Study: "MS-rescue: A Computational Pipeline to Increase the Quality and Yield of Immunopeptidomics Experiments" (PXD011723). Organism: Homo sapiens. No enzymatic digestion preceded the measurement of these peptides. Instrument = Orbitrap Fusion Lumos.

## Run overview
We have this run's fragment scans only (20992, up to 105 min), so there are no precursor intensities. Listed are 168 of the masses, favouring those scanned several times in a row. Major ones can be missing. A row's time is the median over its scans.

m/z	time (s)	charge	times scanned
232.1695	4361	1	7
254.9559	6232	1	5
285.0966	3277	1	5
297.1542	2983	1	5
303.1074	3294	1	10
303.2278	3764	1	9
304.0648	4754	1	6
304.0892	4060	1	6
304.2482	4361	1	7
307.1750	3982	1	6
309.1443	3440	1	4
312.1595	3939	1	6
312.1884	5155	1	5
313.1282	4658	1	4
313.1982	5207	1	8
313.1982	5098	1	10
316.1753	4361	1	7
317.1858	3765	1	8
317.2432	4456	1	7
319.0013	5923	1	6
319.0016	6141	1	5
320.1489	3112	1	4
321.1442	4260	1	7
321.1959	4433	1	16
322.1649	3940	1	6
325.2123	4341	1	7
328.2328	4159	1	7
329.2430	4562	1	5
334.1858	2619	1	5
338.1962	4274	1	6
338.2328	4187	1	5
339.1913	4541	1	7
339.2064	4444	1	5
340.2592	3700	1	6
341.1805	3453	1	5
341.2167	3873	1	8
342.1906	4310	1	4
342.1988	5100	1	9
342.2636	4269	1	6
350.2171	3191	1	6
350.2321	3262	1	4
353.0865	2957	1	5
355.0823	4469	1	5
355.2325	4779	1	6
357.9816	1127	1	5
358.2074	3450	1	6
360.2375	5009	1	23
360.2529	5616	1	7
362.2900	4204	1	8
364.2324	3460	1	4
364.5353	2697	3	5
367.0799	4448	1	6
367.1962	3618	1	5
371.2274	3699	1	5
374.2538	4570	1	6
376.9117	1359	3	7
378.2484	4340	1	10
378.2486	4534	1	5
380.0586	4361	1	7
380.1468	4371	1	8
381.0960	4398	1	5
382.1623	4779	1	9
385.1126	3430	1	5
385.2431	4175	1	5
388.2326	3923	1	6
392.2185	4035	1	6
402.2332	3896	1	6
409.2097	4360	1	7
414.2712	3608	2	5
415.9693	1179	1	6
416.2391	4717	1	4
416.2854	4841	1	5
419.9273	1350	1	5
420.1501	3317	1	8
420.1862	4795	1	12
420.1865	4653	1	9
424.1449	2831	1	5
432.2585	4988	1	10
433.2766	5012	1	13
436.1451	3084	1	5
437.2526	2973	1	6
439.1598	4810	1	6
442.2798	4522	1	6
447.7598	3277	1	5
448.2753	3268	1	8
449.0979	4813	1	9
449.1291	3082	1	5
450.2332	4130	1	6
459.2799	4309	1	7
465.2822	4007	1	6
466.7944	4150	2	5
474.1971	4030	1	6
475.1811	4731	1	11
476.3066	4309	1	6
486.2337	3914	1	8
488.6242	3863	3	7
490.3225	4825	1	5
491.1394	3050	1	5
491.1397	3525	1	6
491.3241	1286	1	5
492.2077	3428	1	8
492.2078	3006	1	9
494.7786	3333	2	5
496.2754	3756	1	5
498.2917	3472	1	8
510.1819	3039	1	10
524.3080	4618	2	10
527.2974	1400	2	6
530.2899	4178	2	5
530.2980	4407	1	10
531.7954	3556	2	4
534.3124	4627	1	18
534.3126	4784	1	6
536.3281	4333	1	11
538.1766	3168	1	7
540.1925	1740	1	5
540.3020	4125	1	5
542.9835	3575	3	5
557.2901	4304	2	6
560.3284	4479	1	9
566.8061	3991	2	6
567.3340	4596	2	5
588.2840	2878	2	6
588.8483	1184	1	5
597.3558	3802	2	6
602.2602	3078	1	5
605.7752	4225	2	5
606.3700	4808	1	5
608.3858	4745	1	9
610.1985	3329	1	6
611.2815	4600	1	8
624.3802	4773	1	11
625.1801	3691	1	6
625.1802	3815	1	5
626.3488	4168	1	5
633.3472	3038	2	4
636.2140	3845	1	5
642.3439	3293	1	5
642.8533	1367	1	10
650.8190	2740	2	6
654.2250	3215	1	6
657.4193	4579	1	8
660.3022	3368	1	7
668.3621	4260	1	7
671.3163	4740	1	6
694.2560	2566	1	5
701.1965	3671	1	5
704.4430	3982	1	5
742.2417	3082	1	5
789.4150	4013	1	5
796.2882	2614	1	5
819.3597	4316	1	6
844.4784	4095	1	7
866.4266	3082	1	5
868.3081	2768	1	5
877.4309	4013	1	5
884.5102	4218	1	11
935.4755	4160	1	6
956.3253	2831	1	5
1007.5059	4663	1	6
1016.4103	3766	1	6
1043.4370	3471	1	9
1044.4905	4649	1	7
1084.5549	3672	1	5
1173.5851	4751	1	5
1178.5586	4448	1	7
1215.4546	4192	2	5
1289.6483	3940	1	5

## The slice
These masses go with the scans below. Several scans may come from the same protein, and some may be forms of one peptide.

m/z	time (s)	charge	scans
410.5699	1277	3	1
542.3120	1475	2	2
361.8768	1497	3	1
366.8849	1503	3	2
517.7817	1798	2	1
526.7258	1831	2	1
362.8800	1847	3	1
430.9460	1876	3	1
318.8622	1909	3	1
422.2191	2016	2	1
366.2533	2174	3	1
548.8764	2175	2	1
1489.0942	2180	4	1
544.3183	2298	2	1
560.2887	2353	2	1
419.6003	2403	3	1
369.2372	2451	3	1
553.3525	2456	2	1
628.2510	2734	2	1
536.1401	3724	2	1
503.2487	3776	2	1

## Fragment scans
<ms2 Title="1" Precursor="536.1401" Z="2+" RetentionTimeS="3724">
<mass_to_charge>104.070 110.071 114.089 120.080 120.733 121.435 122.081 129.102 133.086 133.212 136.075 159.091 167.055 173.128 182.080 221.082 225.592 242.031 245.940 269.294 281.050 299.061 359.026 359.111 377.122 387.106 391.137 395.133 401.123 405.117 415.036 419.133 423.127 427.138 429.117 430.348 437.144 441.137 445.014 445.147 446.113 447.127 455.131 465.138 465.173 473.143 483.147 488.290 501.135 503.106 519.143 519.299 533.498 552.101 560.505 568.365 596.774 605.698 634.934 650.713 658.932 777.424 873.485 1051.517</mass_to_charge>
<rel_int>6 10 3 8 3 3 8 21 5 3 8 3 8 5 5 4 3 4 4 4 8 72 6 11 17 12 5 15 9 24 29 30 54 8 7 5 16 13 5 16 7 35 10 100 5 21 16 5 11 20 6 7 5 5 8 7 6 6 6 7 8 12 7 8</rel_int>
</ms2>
Peak assignments: nothing assigned
Assignment: not identified

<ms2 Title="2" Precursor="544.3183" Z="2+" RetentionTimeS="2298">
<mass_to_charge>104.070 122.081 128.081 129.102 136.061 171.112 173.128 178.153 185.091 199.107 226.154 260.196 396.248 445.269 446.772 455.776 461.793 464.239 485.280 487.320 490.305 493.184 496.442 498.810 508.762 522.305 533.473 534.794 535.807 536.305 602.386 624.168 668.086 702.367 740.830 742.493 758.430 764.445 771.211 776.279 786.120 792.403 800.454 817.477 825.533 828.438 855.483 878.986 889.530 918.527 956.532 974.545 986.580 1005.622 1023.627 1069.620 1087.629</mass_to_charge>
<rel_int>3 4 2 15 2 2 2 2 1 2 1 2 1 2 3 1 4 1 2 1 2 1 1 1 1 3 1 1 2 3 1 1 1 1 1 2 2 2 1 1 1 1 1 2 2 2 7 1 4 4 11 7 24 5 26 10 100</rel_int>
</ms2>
Peak assignments: 1087.629 precursor, 986.580 y8, 956.532 b8, 889.530 y7, 742.493 y6, 171.112 a2, 445.269 y7 2+, 199.107 b2, 828.438 b7, 485.280 y8-NH3 2+, 535.807 precursor-NH3 2+, 825.533 y7-CH4SO, 260.196 y2, 764.445 b7-CH4SO, 487.320 y4
Assignment: TPM(ox)VRINKI
Estimated confidence: firm, 99%
From: Cystathionine beta-synthase (CBS, P35520)

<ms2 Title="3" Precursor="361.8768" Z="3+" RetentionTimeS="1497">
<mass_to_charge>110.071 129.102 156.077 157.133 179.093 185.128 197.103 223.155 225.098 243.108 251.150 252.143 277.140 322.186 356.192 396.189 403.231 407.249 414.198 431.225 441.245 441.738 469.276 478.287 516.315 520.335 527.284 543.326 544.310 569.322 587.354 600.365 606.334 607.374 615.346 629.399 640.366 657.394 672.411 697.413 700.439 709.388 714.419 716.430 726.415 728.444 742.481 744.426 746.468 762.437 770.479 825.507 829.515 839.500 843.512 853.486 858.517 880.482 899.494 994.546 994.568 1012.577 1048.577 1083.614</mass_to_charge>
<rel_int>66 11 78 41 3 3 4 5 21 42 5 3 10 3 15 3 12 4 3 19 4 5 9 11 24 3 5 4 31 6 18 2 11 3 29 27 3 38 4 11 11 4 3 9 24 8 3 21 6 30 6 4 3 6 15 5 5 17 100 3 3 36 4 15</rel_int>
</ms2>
Peak assignments: 899.494 y7, 156.077 y1, 110.071 immonium H, 243.108 y2, 157.133 a2, 1012.577 y8, 544.310 internal LHRH, 762.437 y6, 615.346 b5, 225.098 y2-H2O, 744.426 y6-H2O, 431.225 internal HRH, 587.354 a5, 356.192 y3, 1083.614 precursor, 478.287 b4, 606.334 y5, 469.276 y4, 251.150 internal LH, 441.738 y7-NH3 2+, 223.155 internal LH-CO, 407.249 internal LHR, 441.245 y7-H2O 2+, 520.335 internal RHIL, 185.128 b2, 322.186 b3, 994.568 y8-H2O
Assignment: ALHRHILSH
Estimated confidence: firm, 99%
From: Zinc finger protein 670 (ZNF670, Q9BS34)

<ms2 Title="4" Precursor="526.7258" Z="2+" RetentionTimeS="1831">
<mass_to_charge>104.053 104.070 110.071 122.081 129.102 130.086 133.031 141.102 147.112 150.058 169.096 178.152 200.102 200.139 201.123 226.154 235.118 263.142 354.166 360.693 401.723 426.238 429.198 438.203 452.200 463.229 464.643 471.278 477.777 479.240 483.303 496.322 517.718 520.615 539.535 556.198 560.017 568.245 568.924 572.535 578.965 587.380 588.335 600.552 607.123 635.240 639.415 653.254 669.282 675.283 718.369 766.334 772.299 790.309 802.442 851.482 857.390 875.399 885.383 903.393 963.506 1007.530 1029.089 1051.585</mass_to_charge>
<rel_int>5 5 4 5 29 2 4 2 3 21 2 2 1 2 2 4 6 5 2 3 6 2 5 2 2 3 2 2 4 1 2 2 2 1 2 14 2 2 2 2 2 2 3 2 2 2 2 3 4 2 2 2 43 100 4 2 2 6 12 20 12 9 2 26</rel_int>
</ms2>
Peak assignments: 790.309 b7, 772.299 b7-H2O, 150.058 y1, 903.393 b8, 885.383 b8-H2O, 235.118 b2, 875.399 a8, 263.142 y2, 104.053 immonium M, 110.071 immonium H, 653.254 internal PHTDSD, 452.200 b8 2+, 354.166 b3-H2O, 675.283 b6, 517.718 precursor-H2O 2+
Assignment: HPHTDSDLM
Estimated confidence: firm, 98%
From: Lymphoid enhancer-binding factor 1 (LEF1, Q9UJU2)

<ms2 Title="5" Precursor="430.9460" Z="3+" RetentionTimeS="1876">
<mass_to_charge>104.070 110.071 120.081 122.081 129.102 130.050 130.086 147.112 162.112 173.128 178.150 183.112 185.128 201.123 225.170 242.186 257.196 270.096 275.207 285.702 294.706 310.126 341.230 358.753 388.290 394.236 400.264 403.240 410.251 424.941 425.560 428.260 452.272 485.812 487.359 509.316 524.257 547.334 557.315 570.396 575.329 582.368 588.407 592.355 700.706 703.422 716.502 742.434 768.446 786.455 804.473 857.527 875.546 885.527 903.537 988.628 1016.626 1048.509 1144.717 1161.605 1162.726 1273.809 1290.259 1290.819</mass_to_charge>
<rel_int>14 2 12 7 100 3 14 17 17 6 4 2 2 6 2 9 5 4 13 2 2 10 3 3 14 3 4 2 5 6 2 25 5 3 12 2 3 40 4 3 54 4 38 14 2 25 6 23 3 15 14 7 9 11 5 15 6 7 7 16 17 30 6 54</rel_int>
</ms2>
Peak assignments: 129.102 y1-H2O, 1290.819 precursor, 575.329 b5, 547.334 a5, 588.407 y5, 428.260 b4, 703.422 b6, 162.112 b3-H2O 2+, 147.112 y1, 988.628 a9, 786.455 b7-H2O, 130.086 y1-NH3, 804.473 b7, 388.290 y3, 275.207 y2, 120.081 immonium F, 487.359 y4, 885.527 b8-H2O, 242.186 internal IK, 875.546 a8, 1144.717 b10, 1016.626 b9, 173.128 internal TV-CO, 201.123 internal TV, 424.941 precursor-H2O 3+, 716.502 y6, 903.537 b8, 257.196 y2-H2O, 452.272 b8 2+, 410.251 b4-H2O, 400.264 a4, 557.315 b5-H2O, 358.753 y6 2+, 570.396 y5-H2O, 341.230 b3, 183.112 internal TV-H2O, 185.128 internal LA, 294.706 y5 2+, 285.702 y5-H2O 2+
Assignment: RLASFKTVIKK
Estimated confidence: firm, 99%
From: Coiled-coil domain-containing protein 15 (CCDC15, Q0P6D6)

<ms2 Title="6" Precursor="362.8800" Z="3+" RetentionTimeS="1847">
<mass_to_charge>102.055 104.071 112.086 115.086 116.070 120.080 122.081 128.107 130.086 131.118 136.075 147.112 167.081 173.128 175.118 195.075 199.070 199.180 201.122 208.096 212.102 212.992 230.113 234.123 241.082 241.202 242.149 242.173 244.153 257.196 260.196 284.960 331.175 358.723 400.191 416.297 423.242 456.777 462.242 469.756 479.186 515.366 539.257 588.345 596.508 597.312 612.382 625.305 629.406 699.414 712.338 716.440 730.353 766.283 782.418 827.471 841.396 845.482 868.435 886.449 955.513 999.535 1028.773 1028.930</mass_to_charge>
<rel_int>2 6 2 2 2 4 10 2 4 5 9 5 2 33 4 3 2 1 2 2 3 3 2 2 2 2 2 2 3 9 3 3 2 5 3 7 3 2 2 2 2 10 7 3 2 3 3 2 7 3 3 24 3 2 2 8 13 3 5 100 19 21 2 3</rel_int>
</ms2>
Peak assignments: 716.440 y6, 515.366 y4, 827.471 y7-H2O, 629.406 y5, 416.297 y3, 147.112 y1, 358.723 y6 2+, 130.086 y1-NH3, 699.414 y6-NH3, 612.382 y5-NH3, 845.482 y7, 260.196 y2, 423.242 y7 2+, 242.149 b2, 112.086 immonium R-NH3, 102.055 immonium E
Assignment: LQESNVRLK
Estimated confidence: firm, 99%
From: Septin-6 (SEPTIN6, Q14141) (or a close relative)

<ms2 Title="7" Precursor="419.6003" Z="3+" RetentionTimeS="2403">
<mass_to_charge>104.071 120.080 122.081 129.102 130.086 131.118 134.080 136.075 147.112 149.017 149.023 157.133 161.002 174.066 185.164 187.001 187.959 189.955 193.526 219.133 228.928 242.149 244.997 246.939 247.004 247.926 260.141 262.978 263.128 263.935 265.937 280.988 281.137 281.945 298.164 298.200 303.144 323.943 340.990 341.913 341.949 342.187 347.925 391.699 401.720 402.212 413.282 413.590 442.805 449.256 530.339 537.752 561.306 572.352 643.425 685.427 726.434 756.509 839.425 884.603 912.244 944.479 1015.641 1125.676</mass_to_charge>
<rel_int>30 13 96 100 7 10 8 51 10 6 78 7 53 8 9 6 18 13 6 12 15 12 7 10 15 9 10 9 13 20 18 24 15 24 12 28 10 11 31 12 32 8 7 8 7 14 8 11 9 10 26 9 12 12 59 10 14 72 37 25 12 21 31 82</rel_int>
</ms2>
Peak assignments: 129.102 y1-H2O, 756.509 y6, 643.425 y5, 1015.641 y8, 530.339 y4, 884.603 y7, 572.352 y9 2+, 242.149 b2, 413.590 precursor-H2O 3+, 147.112 y1, 442.805 y7 2+, 130.086 y1-NH3
Assignment: IQMKIILRNK
Estimated confidence: firm, 99%
From: Palmitoyltransferase ZDHHC6 (ZDHHC6, Q9H6R6)

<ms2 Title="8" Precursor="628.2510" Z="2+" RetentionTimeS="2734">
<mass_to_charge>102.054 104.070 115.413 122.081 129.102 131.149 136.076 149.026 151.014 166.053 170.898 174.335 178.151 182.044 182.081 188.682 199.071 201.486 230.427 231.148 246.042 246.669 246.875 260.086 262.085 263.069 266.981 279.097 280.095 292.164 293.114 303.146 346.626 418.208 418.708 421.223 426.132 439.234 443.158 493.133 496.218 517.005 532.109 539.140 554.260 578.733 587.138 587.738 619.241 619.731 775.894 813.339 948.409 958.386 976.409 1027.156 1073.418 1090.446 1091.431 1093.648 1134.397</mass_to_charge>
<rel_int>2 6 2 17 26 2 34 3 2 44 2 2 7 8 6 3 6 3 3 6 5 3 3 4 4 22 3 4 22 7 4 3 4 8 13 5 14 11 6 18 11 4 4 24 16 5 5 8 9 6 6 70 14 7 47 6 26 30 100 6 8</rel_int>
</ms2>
Peak assignments: 813.339 b7, 976.409 b8, 166.053 y1, 136.076 immonium Y, 1090.446 b9, 1073.418 b9-NH3, 280.095 y2, 263.069 y2-NH3, 554.260 b4, 948.409 a8, 426.132 y3-NH3, 439.234 b3, 619.241 precursor-H2O 2+, 292.164 b2, 958.386 b8-H2O, 619.731 precursor-NH3 2+, 443.158 y3, 421.223 b3-H2O, 279.097 internal DY, 260.086 internal DSG, 262.085 y2-H2O, 102.054 y1-CH4SO
Assignment: KYFDSGDYNM(ox)
Estimated confidence: firm, 99%
From: Alpha-endosulfine (ENSA, O43768) (or a close relative)

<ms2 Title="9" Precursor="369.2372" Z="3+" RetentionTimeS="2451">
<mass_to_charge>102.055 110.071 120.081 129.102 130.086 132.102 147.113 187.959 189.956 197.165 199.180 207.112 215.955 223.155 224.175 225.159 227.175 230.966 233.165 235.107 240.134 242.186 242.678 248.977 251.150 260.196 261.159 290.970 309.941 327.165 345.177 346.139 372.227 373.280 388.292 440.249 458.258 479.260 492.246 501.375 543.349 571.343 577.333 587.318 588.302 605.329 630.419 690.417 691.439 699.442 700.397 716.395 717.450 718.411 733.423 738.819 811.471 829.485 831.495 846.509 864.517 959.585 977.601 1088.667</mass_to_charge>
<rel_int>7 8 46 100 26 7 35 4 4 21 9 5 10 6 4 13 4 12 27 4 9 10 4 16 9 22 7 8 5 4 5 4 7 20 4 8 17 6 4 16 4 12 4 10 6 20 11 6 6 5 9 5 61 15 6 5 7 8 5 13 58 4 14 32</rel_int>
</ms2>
Peak assignments: 129.102 y1-H2O, 717.450 y6, 864.517 y7, 120.081 immonium F, 147.113 y1, 233.165 internal LF-CO, 130.086 y1-NH3, 260.196 y2, 605.329 b5, 373.280 y3, 458.258 internal SEKL, 501.375 y4, 977.601 y8, 225.159 b2-NH3, 846.509 b7, 630.419 y5, 587.318 b5-H2O, 242.186 b2, 199.180 internal LL-CO, 829.485 b7-NH3, 372.227 b3-NH3, 102.055 immonium E, 261.159 internal LF, 733.423 b6, 588.302 b5-NH3, 207.112 internal FS-CO, 345.177 internal SEK, 699.442 y6-H2O, 716.395 b6-NH3, 492.246 internal FSEK, 235.107 internal FS, 577.333 a5, 227.175 internal LL, 224.175 b2-H2O, 242.678 y4-NH3 2+, 959.585 b8, 327.165 internal SEK-H2O
Assignment: KLFSEKLLK
Estimated confidence: firm, 99%
From: Peroxisomal acyl-coenzyme A oxidase 1 (ACOX1, Q15067)

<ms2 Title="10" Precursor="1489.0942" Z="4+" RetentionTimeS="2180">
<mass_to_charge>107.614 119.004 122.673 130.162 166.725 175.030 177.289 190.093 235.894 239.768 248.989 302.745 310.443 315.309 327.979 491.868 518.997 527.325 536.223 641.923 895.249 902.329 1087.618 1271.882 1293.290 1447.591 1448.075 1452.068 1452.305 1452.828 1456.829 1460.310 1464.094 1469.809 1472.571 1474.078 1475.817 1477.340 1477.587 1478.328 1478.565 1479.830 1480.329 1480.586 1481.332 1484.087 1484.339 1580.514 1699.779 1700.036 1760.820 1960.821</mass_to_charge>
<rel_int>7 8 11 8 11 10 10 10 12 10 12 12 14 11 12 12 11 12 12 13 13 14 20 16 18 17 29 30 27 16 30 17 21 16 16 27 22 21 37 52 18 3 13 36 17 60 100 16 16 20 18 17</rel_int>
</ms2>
Peak assignments: nothing assigned
Assignment: no reliable match

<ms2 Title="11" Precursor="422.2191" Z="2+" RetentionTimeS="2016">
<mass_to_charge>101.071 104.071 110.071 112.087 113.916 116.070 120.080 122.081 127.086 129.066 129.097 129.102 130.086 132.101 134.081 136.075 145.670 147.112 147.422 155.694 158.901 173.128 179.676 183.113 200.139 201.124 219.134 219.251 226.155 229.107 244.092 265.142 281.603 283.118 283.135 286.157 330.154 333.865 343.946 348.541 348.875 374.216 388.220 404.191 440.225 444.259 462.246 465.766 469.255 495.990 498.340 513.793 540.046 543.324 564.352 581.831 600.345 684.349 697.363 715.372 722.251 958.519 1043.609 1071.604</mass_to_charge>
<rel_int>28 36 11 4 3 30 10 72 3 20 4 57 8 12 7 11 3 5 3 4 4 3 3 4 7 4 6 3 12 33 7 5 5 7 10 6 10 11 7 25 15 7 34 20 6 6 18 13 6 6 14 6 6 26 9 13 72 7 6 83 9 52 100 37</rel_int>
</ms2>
Peak assignments: 715.372 y7, 600.345 y6, 101.071 a2, 543.324 y5, 129.066 b2, 132.101 y1, 244.092 b3, 697.363 y7-H2O, 219.134 y2, 201.124 y2-H2O, 112.087 immonium R-NH3
Assignment: GADGPRASL
Estimated confidence: firm, 98%
From: Protein FAM110C (FAM110C, Q1W6H9)

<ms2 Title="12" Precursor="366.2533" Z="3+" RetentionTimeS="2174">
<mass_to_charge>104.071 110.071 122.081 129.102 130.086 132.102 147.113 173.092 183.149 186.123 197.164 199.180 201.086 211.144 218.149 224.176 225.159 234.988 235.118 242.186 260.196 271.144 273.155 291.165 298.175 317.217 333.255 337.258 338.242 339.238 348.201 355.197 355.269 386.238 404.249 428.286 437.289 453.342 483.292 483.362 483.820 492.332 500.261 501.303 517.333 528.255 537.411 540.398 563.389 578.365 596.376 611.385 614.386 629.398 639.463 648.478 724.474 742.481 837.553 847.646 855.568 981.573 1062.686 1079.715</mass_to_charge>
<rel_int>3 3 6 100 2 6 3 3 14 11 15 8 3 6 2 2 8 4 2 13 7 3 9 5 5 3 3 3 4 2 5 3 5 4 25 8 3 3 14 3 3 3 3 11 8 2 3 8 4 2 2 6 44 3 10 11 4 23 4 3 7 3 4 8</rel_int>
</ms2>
Peak assignments: 614.386 y6, 404.249 y4, 742.481 y7, 483.292 internal PISGK, 242.186 b2, 273.155 internal SGK, 517.333 y5, 225.159 b2-NH3, 428.286 y8 2+, 855.568 y8, 260.196 y2, 132.102 y1, 298.175 internal PIS, 355.269 b3, 386.238 y4-H2O, 338.242 b3-NH3, 724.474 y7-H2O, 837.553 b8, 563.389 b5-NH3, 317.217 y3, 483.362 b4, 355.197 internal PISG, 337.258 b3-H2O, 224.176 b2-H2O, 596.376 y6-H2O, 339.238 internal LKP
Assignment: KLLKPISGKL
Estimated confidence: fair, 70%
Lower-ranked matches: IKLLKPISGK - speculative, 30%
More than one sequence is compatible with the scan.
From: Histone-lysine N-methyltransferase NSD2 (NSD2, O96028), if the peptide is right

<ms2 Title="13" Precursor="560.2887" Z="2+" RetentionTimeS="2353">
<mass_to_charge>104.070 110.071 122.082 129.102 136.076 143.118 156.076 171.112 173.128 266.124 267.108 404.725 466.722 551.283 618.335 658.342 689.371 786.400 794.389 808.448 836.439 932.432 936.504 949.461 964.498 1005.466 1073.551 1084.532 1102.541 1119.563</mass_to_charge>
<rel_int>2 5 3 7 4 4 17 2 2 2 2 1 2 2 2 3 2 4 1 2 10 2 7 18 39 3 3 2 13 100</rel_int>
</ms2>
Peak assignments: 1119.563 precursor, 964.498 b8, 949.461 y7, 156.076 y1, 836.439 b7, 936.504 a8, 110.071 immonium H, 786.400 y6, 143.118 a2, 136.076 immonium Y, 658.342 y5, 267.108 y2-NH3, 808.448 a7, 466.722 y7-NH3 2+, 689.371 b6, 618.335 b5, 551.283 precursor-H2O 2+, 266.124 y2-H2O, 932.432 y7-NH3, 171.112 b2
Assignment: GLYQRAFQH
Estimated confidence: firm, 99%
From: DNA-dependent protein kinase catalytic subunit (PRKDC, P78527)

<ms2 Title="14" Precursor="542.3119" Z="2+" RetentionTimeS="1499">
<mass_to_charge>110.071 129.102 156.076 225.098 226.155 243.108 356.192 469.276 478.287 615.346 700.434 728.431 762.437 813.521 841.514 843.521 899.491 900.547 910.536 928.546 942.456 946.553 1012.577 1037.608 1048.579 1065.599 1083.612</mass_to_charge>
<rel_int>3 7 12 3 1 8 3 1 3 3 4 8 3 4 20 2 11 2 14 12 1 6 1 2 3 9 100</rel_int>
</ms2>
The same neutral mass as scan 3, in a different charge state and at about the same time. The peaks in common include scan 3's b5, y1, y2, y3, y4, y6, y7 and y8.
Peak assignments: 1083.612 precursor, 841.514 b7, 910.536 b8-H2O, 156.076 y1, 928.546 b8, 899.491 y7, 243.108 y2, 728.431 b6, 813.521 a7, 700.434 a6, 356.192 y3, 478.287 b4, 615.346 b5, 110.071 immonium H, 225.098 y2-H2O, 762.437 y6, 900.547 a8, 1012.577 y8, 469.276 y4
Assignment: ALHRHILSH
Estimated confidence: firm, 99%
From: Zinc finger protein 670 (ZNF670, Q9BS34)

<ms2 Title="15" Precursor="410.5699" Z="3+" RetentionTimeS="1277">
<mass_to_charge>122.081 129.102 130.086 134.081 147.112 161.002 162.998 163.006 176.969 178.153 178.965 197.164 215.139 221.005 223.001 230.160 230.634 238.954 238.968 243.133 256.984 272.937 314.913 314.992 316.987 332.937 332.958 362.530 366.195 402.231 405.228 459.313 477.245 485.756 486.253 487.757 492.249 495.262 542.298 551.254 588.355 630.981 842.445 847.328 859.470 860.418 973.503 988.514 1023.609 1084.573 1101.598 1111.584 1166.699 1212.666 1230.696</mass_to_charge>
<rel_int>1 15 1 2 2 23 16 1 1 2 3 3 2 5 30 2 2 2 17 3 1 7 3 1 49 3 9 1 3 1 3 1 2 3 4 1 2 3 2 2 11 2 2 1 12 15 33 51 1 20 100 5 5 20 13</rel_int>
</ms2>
Peak assignments: 1101.598 y9, 988.514 y8, 1084.573 y9-NH3, 129.102 y1-H2O, 859.470 y7, 588.355 y4, 485.756 y8-H2O 2+, 230.160 y3 2+, 842.445 y7-NH3, 147.112 y1, 542.298 b9 2+, 459.313 y3, 130.086 y1-NH3
Assignment: KLEAAEERRK
Estimated confidence: firm, 99%
From: Stathmin (STMN1, P16949) (or a close relative)

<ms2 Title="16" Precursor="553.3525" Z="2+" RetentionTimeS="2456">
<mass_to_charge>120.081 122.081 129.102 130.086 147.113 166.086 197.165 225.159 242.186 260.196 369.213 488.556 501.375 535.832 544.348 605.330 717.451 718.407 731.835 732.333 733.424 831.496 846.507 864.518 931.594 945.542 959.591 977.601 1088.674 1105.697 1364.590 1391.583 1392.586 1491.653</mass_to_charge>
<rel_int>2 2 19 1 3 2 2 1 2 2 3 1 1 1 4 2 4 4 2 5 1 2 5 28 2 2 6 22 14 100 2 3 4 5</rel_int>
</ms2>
Same neutral mass as scan 9, at another charge and at about the same time. Shared peaks include that scan's b7, b8, y1, y2, y4, y6, y7 and y8.
Peak assignments: 1105.697 precursor, 864.518 y7, 977.601 y8, 129.102 y1-H2O, 959.591 b8, 846.507 b7, 544.348 precursor-H2O 2+, 717.451 y6, 147.113 y1, 242.186 b2, 605.330 b5, 260.196 y2, 931.594 a8, 120.081 immonium F, 733.424 b6, 130.086 y1-NH3, 501.375 y4, 225.159 b2-NH3
Assignment: KLFSEKLLK
Estimated confidence: firm, 99%
From: Peroxisomal acyl-coenzyme A oxidase 1 (ACOX1, Q15067)

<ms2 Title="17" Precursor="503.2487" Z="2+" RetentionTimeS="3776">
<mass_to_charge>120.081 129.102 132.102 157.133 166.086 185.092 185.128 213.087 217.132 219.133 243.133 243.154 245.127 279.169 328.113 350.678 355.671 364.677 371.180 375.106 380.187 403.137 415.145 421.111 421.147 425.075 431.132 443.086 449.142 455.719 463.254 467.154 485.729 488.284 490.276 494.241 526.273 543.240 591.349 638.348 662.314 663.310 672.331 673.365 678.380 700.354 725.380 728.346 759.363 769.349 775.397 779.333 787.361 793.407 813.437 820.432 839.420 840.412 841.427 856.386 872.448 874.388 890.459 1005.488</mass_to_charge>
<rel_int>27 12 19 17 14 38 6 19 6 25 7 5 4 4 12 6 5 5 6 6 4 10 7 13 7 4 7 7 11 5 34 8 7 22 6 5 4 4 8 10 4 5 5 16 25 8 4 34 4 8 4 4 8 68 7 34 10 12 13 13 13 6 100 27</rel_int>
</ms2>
Peak assignments: 890.459 y8, 793.407 y7, 185.092 a2, 463.254 y4, 1005.488 precursor, 120.081 immonium F, 219.133 y2, 678.380 y6, 213.087 b2, 132.102 y1, 872.448 y8-H2O, 856.386 b8-H2O, 328.113 b3, 591.349 y5, 769.349 b7-H2O, 787.361 b7, 415.145 b4, 217.132 internal PF-CO, 874.388 b8, 672.331 internal PDSKPF, 494.241 precursor-H2O 2+, 775.397 y7-H2O, 543.240 b5, 245.127 internal PF, 759.363 a7
Assignment: DPDSKPFSL
Estimated confidence: firm, 99%
From: Septin-6 (SEPTIN6, Q14141) (or a close relative)

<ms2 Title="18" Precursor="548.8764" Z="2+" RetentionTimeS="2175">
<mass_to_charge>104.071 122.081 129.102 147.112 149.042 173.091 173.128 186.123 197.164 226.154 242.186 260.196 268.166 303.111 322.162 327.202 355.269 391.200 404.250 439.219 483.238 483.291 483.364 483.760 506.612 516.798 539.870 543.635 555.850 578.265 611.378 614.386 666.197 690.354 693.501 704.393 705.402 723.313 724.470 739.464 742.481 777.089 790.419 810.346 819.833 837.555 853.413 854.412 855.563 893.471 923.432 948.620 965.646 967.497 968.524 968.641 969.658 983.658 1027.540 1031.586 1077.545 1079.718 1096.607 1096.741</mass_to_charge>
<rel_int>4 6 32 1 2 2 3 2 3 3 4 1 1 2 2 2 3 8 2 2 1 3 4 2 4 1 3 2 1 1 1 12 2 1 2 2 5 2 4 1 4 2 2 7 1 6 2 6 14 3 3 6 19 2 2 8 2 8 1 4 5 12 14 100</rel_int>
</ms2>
Peak assignments: 1096.741 precursor, 965.646 b9, 855.563 y8, 614.386 y6, 968.641 y9, 837.555 b8, 948.620 b9-NH3, 242.186 b2, 742.481 y7, 483.364 b4, 724.470 y7-H2O, 539.870 precursor-H2O 2+, 355.269 b3, 483.291 internal PISGK, 693.501 b6, 404.250 y4, 260.196 y2
Assignment: KLLKPISGKL
Estimated confidence: firm, 99%
From: Histone-lysine N-methyltransferase NSD2 (NSD2, O96028)

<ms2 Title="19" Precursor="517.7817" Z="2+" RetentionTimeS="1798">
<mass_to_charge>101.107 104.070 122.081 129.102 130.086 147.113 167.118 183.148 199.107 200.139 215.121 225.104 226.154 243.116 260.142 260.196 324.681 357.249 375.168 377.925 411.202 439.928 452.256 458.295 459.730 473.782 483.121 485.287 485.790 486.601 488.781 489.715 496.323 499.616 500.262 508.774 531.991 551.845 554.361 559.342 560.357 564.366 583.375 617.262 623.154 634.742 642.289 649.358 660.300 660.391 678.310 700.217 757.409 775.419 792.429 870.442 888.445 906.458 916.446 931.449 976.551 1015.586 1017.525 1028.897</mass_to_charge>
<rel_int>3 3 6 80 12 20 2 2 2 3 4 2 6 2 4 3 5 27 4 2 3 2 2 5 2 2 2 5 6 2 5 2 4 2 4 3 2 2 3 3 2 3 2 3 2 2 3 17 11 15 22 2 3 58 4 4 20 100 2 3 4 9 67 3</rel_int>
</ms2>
Peak assignments: 906.458 y8, 129.102 y1-H2O, 775.419 y7, 357.249 y3, 678.310 b6, 888.445 b8, 147.113 y1, 660.391 y6, 130.086 y1-NH3, 660.300 b6-H2O, 458.295 y4, 260.142 b2, 375.168 b3, 870.442 b8-H2O, 260.196 y2, 559.342 y5, 101.107 a1, 508.774 precursor-H2O 2+, 757.409 y7-H2O, 199.107 internal TP, 243.116 b2-NH3
Assignment: KMDTTTPLK
Estimated confidence: firm, 99%
From: Negative elongation factor A (NELFA, Q9H3P2)

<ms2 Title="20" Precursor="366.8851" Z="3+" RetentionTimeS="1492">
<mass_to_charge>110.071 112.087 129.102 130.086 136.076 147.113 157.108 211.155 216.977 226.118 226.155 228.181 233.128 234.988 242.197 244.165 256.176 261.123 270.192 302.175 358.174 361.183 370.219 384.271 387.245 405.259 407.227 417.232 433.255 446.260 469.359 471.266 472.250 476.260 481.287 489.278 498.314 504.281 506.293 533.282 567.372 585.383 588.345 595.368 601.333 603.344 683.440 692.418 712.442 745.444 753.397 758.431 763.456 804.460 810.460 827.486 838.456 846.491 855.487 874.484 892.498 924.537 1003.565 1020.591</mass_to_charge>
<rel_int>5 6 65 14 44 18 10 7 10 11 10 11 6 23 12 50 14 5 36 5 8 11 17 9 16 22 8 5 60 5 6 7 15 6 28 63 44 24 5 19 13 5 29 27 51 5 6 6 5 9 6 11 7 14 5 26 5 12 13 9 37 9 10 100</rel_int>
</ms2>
Peak assignments: 129.102 y1-H2O, 601.333 y5, 244.165 y2, 498.314 b4, 136.076 immonium Y, 481.287 b4-NH3, 595.368 b5, 827.486 a7, 504.281 y4, 147.113 y1, 370.219 b3, 130.086 y1-NH3, 256.176 b2, 855.487 b7, 567.372 a5, 228.181 a2, 226.155 y2-H2O, 407.227 y3, 358.174 internal PPY, 112.087 immonium R-NH3, 692.418 b6, 838.456 b7-NH3
Assignment: RVNKPPYPK
Estimated confidence: firm, 99%
From: Plastin-2 (LCP1, P13796)

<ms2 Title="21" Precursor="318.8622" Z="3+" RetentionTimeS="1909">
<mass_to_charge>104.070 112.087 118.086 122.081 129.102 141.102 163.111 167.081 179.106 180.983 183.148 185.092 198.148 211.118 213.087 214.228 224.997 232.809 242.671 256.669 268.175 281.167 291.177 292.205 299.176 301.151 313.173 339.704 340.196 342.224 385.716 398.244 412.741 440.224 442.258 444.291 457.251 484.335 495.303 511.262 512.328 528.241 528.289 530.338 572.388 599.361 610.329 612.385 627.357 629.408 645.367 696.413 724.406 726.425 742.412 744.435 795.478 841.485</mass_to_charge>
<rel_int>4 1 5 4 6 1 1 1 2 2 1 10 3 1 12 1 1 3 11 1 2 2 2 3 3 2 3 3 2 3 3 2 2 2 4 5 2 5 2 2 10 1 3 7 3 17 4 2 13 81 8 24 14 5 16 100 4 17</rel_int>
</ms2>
Peak assignments: 744.435 y7, 629.408 y6, 841.485 y8, 213.087 internal PD, 185.092 internal PD-CO, 726.425 y7-H2O, 444.291 y4, 118.086 y1, 572.388 y5, 342.224 internal GKR, 457.251 internal DGKR, 612.385 y6-NH3, 281.167 y8 3+, 301.151 internal DGK, 112.087 immonium R-NH3, 183.148 a2
Assignment: LPDGKRAVV
Estimated confidence: firm, 99%
From: Angio-associated migratory cell protein (AAMP, Q13685)

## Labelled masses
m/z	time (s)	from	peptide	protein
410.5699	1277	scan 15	KLEAAEERRK	STMN1 (or a close relative)
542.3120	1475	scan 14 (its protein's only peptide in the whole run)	ALHRHILSH	ZNF670 (rests on one peptide)
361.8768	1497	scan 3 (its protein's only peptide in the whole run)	ALHRHILSH	ZNF670 (rests on one peptide)
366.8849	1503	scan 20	RVNKPPYPK	LCP1
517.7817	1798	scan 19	KMDTTTPLK	NELFA
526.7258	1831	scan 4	HPHTDSDLM	LEF1
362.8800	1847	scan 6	LQESNVRLK	SEPTIN6 (or a close relative)
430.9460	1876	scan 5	RLASFKTVIKK	CCDC15
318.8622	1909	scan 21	LPDGKRAVV	AAMP
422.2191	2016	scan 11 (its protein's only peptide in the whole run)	GADGPRASL	FAM110C (rests on one peptide)
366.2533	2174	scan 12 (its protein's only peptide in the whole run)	KLLKPISGKL (uncertain)	NSD2, if the peptide is right (rests on one peptide)
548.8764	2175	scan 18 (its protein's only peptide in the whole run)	KLLKPISGKL	NSD2 (rests on one peptide)
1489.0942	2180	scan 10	unknown	-
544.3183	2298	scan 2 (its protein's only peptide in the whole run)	TPM(ox)VRINKI	CBS (rests on one peptide)
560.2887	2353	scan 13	GLYQRAFQH	PRKDC
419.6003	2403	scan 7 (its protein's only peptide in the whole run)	IQMKIILRNK	ZDHHC6 (rests on one peptide)
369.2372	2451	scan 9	KLFSEKLLK	ACOX1
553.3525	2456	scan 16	KLFSEKLLK	ACOX1
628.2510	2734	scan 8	KYFDSGDYNM(ox)	ENSA (or a close relative)
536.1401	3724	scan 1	unknown	-
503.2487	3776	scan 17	DPDSKPFSL	SEPTIN6 (or a close relative)

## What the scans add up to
- Scans 6 and 17: 2 peptides of Septin-6 (SEPTIN6, Q14141). These scans cover residues 88-96 and 312-320 of its 434 residues. Each could also come from a close relative.